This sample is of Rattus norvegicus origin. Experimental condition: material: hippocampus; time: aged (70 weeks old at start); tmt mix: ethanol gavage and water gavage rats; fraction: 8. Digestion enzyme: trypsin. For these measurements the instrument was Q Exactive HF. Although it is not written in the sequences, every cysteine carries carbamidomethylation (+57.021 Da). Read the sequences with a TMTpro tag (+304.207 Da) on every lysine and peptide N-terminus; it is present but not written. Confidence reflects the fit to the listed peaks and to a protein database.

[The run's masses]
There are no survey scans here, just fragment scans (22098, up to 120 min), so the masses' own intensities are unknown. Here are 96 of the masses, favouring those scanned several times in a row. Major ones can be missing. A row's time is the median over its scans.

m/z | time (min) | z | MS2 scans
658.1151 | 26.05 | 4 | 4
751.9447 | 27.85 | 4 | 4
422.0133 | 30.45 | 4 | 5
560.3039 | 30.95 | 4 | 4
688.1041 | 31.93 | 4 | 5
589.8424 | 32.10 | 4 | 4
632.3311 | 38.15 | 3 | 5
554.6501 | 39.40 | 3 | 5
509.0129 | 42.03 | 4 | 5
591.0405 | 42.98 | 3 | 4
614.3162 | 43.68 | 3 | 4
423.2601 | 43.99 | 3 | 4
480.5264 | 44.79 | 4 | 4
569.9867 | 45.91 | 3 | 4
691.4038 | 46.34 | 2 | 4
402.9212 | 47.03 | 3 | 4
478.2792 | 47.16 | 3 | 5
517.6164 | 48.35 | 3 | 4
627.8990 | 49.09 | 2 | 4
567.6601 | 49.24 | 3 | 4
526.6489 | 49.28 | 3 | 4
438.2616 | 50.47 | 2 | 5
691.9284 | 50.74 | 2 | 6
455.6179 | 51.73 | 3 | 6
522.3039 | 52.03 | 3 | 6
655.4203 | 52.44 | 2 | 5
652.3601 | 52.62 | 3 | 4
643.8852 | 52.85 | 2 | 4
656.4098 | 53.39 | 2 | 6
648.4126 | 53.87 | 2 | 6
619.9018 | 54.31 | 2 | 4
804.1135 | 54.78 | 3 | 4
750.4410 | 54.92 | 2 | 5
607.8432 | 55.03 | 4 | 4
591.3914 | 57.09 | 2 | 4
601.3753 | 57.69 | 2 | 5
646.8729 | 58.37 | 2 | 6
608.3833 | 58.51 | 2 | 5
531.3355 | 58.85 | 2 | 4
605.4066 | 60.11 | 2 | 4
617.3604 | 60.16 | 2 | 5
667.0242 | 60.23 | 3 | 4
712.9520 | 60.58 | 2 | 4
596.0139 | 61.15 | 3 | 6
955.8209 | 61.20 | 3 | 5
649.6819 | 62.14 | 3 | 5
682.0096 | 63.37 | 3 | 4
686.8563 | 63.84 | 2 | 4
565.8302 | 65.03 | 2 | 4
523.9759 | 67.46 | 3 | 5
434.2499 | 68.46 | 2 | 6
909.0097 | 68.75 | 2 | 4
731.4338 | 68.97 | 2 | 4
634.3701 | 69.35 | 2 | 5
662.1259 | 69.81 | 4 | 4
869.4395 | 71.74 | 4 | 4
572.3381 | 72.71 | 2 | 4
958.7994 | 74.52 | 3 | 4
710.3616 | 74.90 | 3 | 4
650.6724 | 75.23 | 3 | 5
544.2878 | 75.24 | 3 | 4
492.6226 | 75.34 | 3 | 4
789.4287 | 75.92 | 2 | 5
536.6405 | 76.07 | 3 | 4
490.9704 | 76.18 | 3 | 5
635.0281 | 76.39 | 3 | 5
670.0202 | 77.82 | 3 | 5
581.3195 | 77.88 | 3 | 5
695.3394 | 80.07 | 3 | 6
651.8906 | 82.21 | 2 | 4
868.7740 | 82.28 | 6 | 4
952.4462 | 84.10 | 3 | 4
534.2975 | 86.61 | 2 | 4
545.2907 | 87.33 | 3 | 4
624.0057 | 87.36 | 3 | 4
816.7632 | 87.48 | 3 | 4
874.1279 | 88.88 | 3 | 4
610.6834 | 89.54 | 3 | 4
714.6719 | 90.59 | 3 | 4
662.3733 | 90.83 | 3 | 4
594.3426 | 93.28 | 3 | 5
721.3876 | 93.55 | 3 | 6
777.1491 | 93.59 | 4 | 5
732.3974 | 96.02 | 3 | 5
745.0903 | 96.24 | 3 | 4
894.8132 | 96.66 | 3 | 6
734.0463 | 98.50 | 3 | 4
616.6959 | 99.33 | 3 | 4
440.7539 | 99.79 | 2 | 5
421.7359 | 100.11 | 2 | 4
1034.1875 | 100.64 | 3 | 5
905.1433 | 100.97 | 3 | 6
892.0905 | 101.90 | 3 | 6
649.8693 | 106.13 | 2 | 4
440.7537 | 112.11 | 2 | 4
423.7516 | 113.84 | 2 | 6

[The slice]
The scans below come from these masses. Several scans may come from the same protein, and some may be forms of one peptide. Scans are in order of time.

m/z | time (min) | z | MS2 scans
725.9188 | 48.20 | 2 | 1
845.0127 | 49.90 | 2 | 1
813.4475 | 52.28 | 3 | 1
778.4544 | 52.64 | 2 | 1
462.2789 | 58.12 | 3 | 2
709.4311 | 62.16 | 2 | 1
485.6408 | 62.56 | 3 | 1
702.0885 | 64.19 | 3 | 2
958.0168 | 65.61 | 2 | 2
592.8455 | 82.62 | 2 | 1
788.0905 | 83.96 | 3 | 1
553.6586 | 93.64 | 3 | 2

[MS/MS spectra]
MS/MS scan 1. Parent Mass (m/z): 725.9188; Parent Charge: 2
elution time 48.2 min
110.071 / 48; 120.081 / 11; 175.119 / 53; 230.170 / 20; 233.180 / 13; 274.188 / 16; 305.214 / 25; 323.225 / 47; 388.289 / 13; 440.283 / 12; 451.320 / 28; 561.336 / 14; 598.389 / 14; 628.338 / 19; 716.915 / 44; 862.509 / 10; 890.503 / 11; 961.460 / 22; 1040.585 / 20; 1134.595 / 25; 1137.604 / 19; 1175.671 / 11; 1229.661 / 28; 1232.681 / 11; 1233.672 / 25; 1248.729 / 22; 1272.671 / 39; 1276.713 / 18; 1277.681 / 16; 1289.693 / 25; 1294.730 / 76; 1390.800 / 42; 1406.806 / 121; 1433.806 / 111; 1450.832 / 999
Explained peaks:
m/z 175.119: y1 +R
m/z 561.336: y5
m/z 890.503: b5
m/z 1175.671: b8 +TAL
m/z 1276.713: b9 +T
m/z 862.509: a5
m/z 1248.729: a9
m/z 716.915: parent-H2O++
m/z 1450.832: parent
m/z 110.071: imm H
m/z 305.214: whole tag
Match: HALLETALTR with a sodium ion in place of a proton (+21.982 Da); the site is not settled (40%); ISSRNLEATR (15%)
Different peptides fit this precursor.

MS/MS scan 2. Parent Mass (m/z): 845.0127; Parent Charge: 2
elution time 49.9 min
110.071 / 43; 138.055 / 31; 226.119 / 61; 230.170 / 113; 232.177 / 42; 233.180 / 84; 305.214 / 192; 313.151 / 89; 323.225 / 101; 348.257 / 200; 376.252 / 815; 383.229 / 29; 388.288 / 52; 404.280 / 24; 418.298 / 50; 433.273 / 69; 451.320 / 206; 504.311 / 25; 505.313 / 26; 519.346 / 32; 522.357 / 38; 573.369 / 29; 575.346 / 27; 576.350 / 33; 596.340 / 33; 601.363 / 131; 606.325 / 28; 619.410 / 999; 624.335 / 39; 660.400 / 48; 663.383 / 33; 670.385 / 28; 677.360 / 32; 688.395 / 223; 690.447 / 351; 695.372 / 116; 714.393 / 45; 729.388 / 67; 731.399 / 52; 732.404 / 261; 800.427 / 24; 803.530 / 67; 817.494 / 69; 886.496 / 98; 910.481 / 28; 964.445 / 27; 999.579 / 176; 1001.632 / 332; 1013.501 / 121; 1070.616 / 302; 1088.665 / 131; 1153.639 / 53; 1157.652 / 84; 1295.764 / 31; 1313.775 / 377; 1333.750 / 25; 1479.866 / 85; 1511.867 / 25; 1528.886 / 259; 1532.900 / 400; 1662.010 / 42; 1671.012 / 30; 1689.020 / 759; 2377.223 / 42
Explained peaks:
m/z 451.320: y1 +K
m/z 522.357: y2 +A
m/z 619.410: y3 +P
m/z 690.447: y4 +A
m/z 803.530: y5 +L
m/z 1001.632: y7 +PT
m/z 1088.665: y8 +S
m/z 1313.775: y10 +PQ
m/z 376.252: b1 +A
m/z 601.363: b3 +PQ
m/z 688.395: b4 +S
m/z 886.496: b6 +PT
m/z 999.579: b7 +L
m/z 1070.616: b8 +A
m/z 1295.764: y10-H2O
m/z 670.385: b4-H2O
m/z 348.257: a1
m/z 573.369: a3
m/z 660.400: a4
m/z 1689.020: parent
m/z 226.119: int. PQ
m/z 313.151: int. PQS
m/z 383.229: int. PTLA
m/z 624.335: int. PQSPTL
m/z 305.214: whole tag
Match: APQSPTLAPAK (99%)

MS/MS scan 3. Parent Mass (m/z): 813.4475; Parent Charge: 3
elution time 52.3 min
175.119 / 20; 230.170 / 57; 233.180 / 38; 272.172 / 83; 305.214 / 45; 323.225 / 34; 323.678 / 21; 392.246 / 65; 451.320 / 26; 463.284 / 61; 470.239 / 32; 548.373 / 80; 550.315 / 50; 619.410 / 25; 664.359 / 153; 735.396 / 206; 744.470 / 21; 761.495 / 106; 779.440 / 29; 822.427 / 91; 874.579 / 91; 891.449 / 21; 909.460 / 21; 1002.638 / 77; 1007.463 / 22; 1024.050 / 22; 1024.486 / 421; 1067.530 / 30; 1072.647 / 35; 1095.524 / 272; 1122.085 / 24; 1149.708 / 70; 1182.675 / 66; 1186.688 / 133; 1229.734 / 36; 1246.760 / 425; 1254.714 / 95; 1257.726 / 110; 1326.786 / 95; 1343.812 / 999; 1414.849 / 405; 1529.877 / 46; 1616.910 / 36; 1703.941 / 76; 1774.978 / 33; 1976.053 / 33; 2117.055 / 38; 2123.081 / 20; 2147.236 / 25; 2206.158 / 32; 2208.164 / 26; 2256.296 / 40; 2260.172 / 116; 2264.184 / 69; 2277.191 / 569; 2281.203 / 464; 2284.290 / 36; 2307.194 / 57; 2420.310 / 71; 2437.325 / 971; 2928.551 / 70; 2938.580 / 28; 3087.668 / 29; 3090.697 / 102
Explained peaks:
m/z 175.119: y1 +R
m/z 272.172: y2 +P
m/z 761.495: y4 +GK
m/z 874.579: y5 +L
m/z 1002.638: y6 +Q
m/z 1149.708: y7 +F
m/z 1246.760: y8 +P
m/z 1343.812: y9 +P
m/z 1414.849: y10 +A
m/z 1529.877: y11 +D
m/z 1616.910: y12 +S
m/z 1703.941: y13 +S
m/z 1774.978: y14 +A
m/z 1976.053: y16 +SN
m/z 1024.050: y17++ +A
m/z 392.246: b1 +S
m/z 463.284: b2 +A
m/z 550.315: b3 +S
m/z 664.359: b4 +N
m/z 735.396: b5 +A
m/z 822.427: b6 +S
m/z 909.460: b7 +S
m/z 1024.486: b8 +D
m/z 1095.524: b9 +A
m/z 744.470: y4-NH3
m/z 1229.734: y8-NH3
m/z 1326.786: y9-NH3
m/z 891.449: b7-H2O
m/z 1007.463: b8-NH3
m/z 1067.530: a9
m/z 470.239: int. PPFQ
m/z 305.214: whole tag
Match: SASNASSDAPPFQLGKPR (99%)

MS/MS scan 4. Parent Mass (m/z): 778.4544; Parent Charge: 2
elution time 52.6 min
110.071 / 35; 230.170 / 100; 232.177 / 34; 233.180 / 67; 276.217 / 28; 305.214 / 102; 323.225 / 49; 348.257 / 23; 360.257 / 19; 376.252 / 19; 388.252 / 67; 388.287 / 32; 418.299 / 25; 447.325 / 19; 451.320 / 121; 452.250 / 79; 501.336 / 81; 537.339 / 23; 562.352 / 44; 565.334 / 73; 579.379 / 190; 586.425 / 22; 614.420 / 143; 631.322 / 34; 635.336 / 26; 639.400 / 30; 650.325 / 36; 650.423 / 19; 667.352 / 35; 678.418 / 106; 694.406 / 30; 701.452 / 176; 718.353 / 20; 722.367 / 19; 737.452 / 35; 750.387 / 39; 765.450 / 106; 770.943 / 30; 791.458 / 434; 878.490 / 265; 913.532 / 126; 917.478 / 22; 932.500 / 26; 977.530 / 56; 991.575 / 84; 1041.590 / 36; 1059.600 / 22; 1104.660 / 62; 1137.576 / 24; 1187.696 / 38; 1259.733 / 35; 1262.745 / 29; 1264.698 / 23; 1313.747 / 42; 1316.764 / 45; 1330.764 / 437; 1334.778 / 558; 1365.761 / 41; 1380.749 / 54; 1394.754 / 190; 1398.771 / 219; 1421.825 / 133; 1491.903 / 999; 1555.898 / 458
Explained peaks:
m/z 451.320: y1 +K
m/z 579.379: y2 +Q
m/z 694.406: y3 +D
m/z 791.458: y4 +P
m/z 878.490: y5 +S
m/z 991.575: y6 +L
m/z 1104.660: y7 +L
m/z 452.250: b1 +M[Oxidation]
m/z 565.334: b2 +L
m/z 678.418: b3 +L
m/z 765.450: b4 +S
m/z 977.530: b6 +PD
m/z 562.352: y2-NH3
m/z 501.336: b2-CH4SO
m/z 614.420: b3-CH4SO
m/z 701.452: b4-CH4SO
m/z 913.532: b6-CH4SO
m/z 1041.590: b7-CH4SO
m/z 537.339: a2
m/z 650.423: a3
m/z 737.452: a4
m/z 1555.898: parent
m/z 305.214: whole tag
Match: M[Oxidation]LLSPDQK (99%)

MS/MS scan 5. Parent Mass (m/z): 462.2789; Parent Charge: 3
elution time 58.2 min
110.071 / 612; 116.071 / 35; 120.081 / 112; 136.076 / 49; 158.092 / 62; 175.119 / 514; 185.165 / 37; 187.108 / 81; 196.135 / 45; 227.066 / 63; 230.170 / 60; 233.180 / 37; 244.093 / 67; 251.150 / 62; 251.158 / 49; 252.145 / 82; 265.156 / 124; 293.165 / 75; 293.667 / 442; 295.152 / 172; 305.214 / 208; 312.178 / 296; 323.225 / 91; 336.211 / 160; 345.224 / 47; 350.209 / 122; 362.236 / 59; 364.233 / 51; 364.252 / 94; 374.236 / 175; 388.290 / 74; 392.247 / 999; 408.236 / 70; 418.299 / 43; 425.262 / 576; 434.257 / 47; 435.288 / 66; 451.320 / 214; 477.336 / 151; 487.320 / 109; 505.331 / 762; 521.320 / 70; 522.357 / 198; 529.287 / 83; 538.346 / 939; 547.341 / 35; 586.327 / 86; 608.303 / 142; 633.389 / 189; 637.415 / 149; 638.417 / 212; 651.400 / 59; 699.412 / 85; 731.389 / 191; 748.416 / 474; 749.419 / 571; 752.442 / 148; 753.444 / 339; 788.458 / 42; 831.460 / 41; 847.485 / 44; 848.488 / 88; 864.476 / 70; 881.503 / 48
Explained peaks:
m/z 175.119: y1 +R
m/z 312.178: y2 +H
m/z 425.262: y3 +L
m/z 538.346: y4 +L
m/z 637.415: y5 +V
m/z 752.442: y6 +D
m/z 392.247: b1 +S
m/z 505.331: b2 +L
m/z 633.389: b3 +Q
m/z 748.416: b4 +D
m/z 847.485: b5 +V
m/z 158.092: y1-NH3
m/z 295.152: y2-NH3
m/z 408.236: y3-NH3
m/z 521.320: y4-NH3
m/z 487.320: b2-H2O
m/z 731.389: b4-NH3
m/z 364.252: a1
m/z 477.336: a2
m/z 244.093: int. QD
m/z 251.150: int. LH
m/z 364.233: int. LLH
m/z 110.071: imm H
m/z 305.214: whole tag
Match: SLQDVLLHR (99%)

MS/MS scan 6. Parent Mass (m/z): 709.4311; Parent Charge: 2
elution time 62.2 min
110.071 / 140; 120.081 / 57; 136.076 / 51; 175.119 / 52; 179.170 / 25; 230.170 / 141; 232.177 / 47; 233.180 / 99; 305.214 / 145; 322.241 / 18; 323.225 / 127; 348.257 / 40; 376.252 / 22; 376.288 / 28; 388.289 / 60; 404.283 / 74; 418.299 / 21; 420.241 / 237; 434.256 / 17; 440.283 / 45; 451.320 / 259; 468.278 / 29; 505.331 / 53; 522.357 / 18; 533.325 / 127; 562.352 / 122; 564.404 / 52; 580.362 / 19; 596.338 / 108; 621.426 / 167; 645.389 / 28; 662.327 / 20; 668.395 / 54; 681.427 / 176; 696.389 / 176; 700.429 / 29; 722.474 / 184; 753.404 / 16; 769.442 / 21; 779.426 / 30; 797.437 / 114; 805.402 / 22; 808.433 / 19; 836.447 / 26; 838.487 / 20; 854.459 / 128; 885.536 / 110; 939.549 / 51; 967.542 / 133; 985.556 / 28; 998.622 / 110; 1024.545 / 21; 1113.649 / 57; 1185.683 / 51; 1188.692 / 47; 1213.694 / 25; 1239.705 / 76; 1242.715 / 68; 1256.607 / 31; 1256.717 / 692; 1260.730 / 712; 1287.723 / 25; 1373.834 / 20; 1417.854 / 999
Explained peaks:
m/z 451.320: y1 +K
m/z 564.404: y2 +L
m/z 621.426: y3 +G
m/z 722.474: y4 +T
m/z 885.536: y5 +Y
m/z 998.622: y6 +L
m/z 420.241: b1 +D
m/z 533.325: b2 +L
m/z 696.389: b3 +Y
m/z 797.437: b4 +T
m/z 854.459: b5 +G
m/z 967.542: b6 +L
m/z 779.426: b4-H2O
m/z 836.447: b5-H2O
m/z 505.331: a2
m/z 668.395: a3
m/z 769.442: a4
m/z 939.549: a6
m/z 700.429: parent-H2O++
m/z 1417.854: parent
m/z 136.076: imm Y
m/z 305.214: whole tag
Match: DLYTGLK (99%)

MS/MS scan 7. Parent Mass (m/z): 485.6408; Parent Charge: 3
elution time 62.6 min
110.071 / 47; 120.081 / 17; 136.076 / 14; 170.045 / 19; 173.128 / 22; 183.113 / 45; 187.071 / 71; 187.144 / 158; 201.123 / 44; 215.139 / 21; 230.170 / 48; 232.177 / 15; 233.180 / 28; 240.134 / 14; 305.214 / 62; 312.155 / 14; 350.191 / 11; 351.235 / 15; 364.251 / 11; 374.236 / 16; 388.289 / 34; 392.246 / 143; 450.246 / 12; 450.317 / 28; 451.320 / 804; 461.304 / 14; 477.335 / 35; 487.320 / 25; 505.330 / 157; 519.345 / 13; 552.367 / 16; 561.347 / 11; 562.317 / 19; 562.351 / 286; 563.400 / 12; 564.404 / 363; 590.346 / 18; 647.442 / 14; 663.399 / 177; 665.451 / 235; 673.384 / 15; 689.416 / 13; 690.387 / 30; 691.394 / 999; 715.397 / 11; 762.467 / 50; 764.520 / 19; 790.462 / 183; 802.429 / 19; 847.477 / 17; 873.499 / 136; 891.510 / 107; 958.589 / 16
Explained peaks:
m/z 451.320: y1 +K
m/z 564.404: y2 +L
m/z 665.451: y3 +T
m/z 764.520: y4 +V
m/z 392.246: b1 +S
m/z 505.330: b2 +I
m/z 562.351: b3 +G
m/z 691.394: b4 +E
m/z 790.462: b5 +V
m/z 891.510: b6 +T
m/z 647.442: y3-H2O
m/z 487.320: b2-H2O
m/z 673.384: b4-H2O
m/z 873.499: b6-H2O
m/z 364.251: a1
m/z 477.335: a2
m/z 663.399: a4
m/z 762.467: a5
m/z 173.128: int. VT-CO
m/z 183.113: int. VT-H2O
m/z 187.071: int. GE
m/z 187.144: int. TL-CO
m/z 201.123: int. VT
m/z 215.139: int. TL
m/z 305.214: whole tag
Match: SIGEVTLK (99%)

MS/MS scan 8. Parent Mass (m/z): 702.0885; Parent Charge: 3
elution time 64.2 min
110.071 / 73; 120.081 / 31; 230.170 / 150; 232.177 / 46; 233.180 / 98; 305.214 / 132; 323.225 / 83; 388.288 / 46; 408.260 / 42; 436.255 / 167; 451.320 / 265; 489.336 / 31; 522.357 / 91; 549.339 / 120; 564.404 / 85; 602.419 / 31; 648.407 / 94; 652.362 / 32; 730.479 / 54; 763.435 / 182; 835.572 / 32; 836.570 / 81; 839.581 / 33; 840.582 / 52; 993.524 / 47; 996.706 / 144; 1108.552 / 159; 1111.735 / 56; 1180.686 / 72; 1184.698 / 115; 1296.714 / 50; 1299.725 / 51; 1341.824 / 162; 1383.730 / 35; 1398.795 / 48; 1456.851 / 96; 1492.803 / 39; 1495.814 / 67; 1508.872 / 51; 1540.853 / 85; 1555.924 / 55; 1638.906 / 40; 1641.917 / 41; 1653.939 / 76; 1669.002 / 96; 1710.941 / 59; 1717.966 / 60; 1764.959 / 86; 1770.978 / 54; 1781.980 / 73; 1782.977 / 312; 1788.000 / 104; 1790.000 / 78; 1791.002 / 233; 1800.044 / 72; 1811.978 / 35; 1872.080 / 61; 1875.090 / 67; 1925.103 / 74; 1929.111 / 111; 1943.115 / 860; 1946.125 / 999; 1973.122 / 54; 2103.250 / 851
Explained peaks:
m/z 451.320: y1 +K
m/z 564.404: y2 +L
m/z 996.706: y3 +K
m/z 1111.735: y4 +D
m/z 1341.824: y6 +TE
m/z 1456.851: y7 +D
m/z 1555.924: y8 +V
m/z 1669.002: y9 +L
m/z 436.255: b1 +M
m/z 549.339: b2 +L
m/z 648.407: b3 +V
m/z 763.435: b4 +D
m/z 993.524: b6 +TE
m/z 1108.552: b7 +D
m/z 1540.853: b8 +K
m/z 1653.939: b9 +L
m/z 408.260: a1
m/z 305.214: whole tag
Match: MLVDTEDKLK (99%)

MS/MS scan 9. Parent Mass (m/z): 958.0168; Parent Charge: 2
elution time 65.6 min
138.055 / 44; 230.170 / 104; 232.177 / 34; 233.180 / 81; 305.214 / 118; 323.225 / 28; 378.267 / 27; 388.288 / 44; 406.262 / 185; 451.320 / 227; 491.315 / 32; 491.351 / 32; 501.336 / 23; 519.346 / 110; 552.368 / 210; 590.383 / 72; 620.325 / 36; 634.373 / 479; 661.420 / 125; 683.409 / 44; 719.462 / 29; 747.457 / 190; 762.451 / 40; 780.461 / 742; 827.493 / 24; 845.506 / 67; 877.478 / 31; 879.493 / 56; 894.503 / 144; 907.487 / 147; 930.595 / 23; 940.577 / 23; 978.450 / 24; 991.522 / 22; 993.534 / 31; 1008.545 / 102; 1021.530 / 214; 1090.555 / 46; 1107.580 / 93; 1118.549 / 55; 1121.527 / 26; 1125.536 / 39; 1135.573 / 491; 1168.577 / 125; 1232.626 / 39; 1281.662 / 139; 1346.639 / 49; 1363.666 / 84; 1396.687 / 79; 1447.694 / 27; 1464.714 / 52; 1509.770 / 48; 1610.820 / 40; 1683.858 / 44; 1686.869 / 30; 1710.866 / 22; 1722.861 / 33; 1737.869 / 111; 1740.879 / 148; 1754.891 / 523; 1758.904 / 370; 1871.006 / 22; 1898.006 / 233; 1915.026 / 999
Explained peaks:
m/z 451.320: y1 +K
m/z 552.368: y2 +T
m/z 683.409: y3 +M
m/z 780.461: y4 +P
m/z 894.503: y5 +N
m/z 1008.545: y6 +N
m/z 1168.577: y7 +C
m/z 1281.662: y8 +L
m/z 1396.687: y9 +D
m/z 1509.770: y10 +I
m/z 406.262: b1 +T
m/z 519.346: b2 +I
m/z 634.373: b3 +D
m/z 747.457: b4 +L
m/z 907.487: b5 +C
m/z 1021.530: b6 +N
m/z 1135.573: b7 +N
m/z 1232.626: b8 +P
m/z 1363.666: b9 +M
m/z 1464.714: b10 +T
m/z 762.451: y4-H2O
m/z 877.478: y5-NH3
m/z 991.522: y6-NH3
m/z 501.336: b2-H2O
m/z 1118.549: b7-NH3
m/z 1346.639: b9-NH3
m/z 1447.694: b10-NH3
m/z 378.267: a1
m/z 491.351: a2
m/z 719.462: a4
m/z 879.493: a5
m/z 993.534: a6
m/z 1107.580: a7
m/z 1915.026: parent
m/z 305.214: whole tag
Match: TIDLCNNPMTK (99%)

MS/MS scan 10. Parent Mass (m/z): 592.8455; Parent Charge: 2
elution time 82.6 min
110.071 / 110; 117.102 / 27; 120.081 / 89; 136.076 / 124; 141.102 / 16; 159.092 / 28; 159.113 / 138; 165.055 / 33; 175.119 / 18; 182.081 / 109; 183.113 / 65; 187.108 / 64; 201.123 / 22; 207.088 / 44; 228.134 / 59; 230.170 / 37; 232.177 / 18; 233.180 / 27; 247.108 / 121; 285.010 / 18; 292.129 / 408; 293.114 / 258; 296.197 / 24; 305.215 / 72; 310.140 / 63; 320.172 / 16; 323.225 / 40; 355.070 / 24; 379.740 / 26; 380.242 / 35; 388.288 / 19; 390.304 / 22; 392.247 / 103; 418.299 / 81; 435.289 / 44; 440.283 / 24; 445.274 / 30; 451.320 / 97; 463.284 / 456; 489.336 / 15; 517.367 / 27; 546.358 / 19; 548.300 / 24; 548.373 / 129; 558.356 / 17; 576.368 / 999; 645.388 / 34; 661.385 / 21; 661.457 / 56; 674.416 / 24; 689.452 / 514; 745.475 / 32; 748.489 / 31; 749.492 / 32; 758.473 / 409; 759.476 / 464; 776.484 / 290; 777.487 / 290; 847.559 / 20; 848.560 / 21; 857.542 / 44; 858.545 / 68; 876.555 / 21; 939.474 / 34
Explained peaks:
m/z 182.081: y1 +Y
m/z 310.140: y2 +Q
m/z 392.247: b1 +S
m/z 463.284: b2 +A
m/z 576.368: b3 +L
m/z 689.452: b4 +L
m/z 776.484: b5 +S
m/z 292.129: y2-H2O
m/z 293.114: y2-NH3
m/z 445.274: b2-H2O
m/z 558.356: b3-H2O
m/z 758.473: b5-H2O
m/z 857.542: b6-H2O
m/z 435.289: a2
m/z 548.373: a3
m/z 661.457: a4
m/z 748.489: a5
m/z 159.113: int. SV-CO
m/z 183.113: int. LS-H2O
m/z 187.108: int. SV
m/z 201.123: int. LS
m/z 228.134: int. VQ
m/z 136.076: imm Y
m/z 305.215: whole tag
m/z 777.487: b5 iso1
Match: SALLSVQY (99%)

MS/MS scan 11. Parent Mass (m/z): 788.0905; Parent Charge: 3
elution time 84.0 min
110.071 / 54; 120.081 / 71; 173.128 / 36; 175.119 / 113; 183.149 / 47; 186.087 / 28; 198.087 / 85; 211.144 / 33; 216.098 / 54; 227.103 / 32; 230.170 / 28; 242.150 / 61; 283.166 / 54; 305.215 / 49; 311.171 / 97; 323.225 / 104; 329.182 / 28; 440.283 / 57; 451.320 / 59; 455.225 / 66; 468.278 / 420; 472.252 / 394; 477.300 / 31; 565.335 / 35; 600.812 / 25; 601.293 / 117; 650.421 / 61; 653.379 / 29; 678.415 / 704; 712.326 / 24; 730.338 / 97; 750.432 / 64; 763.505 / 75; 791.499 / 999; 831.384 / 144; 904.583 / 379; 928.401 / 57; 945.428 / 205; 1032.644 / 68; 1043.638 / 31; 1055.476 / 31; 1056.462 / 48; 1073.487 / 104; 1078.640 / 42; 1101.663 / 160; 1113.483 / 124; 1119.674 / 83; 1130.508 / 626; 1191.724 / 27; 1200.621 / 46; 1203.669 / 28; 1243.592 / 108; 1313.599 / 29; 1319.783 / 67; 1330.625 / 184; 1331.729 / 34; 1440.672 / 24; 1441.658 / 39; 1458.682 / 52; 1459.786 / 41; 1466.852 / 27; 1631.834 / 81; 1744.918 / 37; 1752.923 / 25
Explained peaks:
m/z 175.119: y1 +R
m/z 472.252: y4 +PAE
m/z 601.293: y5 +E
m/z 730.338: y6 +E
m/z 831.384: y7 +T
m/z 945.428: y8 +N
m/z 1073.487: y9 +Q
m/z 1130.508: y10 +G
m/z 1243.592: y11 +I
m/z 1330.625: y12 +S
m/z 1458.682: y13 +Q
m/z 468.278: b1 +Y
m/z 565.335: b2 +P
m/z 678.415: b3 +L
m/z 791.499: b4 +L
m/z 904.583: b5 +L
m/z 1032.644: b6 +Q
m/z 1119.674: b7 +S
m/z 455.225: y4-NH3
m/z 712.326: y6-H2O
m/z 928.401: y8-NH3
m/z 1055.476: y9-H2O
m/z 1056.462: y9-NH3
m/z 1113.483: y10-NH3
m/z 1313.599: y12-NH3
m/z 1440.672: y13-H2O
m/z 1441.658: y13-NH3
m/z 1101.663: b7-H2O
m/z 440.283: a1
m/z 650.421: a3
m/z 763.505: a4
m/z 183.149: int. PL-CO
m/z 186.087: int. GQ
m/z 198.087: int. QS-H2O
m/z 211.144: int. PL
m/z 216.098: int. QS
m/z 227.103: int. EP
m/z 242.150: int. LQ
m/z 311.171: int. LQS-H2O
m/z 329.182: int. LQS
m/z 305.215: whole tag
Match: YPLLLQSIGQNTEEPAER (99%)

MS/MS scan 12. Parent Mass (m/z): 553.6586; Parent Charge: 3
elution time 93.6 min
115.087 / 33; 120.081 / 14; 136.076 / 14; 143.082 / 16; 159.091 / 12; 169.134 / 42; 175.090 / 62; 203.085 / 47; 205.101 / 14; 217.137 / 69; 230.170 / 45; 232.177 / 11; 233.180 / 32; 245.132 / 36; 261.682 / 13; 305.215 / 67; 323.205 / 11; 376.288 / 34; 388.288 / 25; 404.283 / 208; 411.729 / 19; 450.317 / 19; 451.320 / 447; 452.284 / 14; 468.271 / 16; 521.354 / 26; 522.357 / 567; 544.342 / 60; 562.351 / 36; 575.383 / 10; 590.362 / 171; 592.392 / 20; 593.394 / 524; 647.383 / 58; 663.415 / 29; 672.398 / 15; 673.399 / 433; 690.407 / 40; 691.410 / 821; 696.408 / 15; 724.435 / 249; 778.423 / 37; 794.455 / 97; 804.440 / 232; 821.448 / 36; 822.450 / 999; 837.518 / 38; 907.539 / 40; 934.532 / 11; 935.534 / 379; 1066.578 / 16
Explained peaks:
m/z 451.320: y1 +K
m/z 522.357: y2 +A
m/z 261.682: y2++
m/z 593.394: y3 +A
m/z 724.435: y4 +M
m/z 837.518: y5 +L
m/z 404.283: b1 +V
m/z 590.362: b2 +W
m/z 691.410: b3 +T
m/z 822.450: b4 +M
m/z 935.534: b5 +L
m/z 1066.578: b6 +M
m/z 575.383: y3-H2O
m/z 673.399: b3-H2O
m/z 804.440: b4-H2O
m/z 376.288: a1
m/z 663.415: a3
m/z 794.455: a4
m/z 907.539: a5
m/z 115.087: int. AA-CO
m/z 143.082: int. AA
m/z 175.090: int. MA-CO
m/z 203.085: int. MA
m/z 217.137: int. ML-CO
m/z 245.132: int. ML
m/z 159.091: imm W
m/z 305.215: whole tag
Match: VWTMLMAAK (99%)

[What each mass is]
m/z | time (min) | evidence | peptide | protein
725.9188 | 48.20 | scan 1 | HALLETALTR plus a sodium ion in place of a proton (+21.982 Da), site not determined (only a guess) | Sfxn5, if the peptide is right
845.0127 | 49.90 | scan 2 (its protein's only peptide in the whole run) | APQSPTLAPAK | Cxadr (rests on one peptide)
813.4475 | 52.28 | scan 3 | SASNASSDAPPFQLGKPR | Sfxn5
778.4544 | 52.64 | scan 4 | M[Oxidation]LLSPDQK | Hepacam
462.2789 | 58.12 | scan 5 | SLQDVLLHR | Dstyk
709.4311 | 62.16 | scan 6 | DLYTGLK | Dstyk
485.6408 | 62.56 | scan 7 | SIGEVTLK | Clip1
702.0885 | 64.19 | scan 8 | MLVDTEDKLK | Clip1
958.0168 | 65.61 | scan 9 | TIDLCNNPMTK | Uggt1
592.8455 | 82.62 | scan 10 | SALLSVQY | Hepacam
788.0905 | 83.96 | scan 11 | YPLLLQSIGQNTEEPAER | Arhgef1
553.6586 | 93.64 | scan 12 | VWTMLMAAK | Kif3a

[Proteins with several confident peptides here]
- Scans 4 and 10: 2 peptides of Hepatic and glial cell adhesion molecule (Hepacam, A0A8I6B3X3). These scans cover residues 50-57 and 193-200 of its 418 residues.
- Scans 5 and 6: 2 peptides of Dual serine/threonine and tyrosine protein kinase (Dstyk, Q6XUX2). These scans cover residues 640-648 and 738-744 of its 927 residues.
- Scans 7 and 8: 2 peptides of CAP-Gly domain-containing linker protein 1 (Clip1, Q9JK25). These scans cover residues 851-858 and 923-932 of its 1320 residues.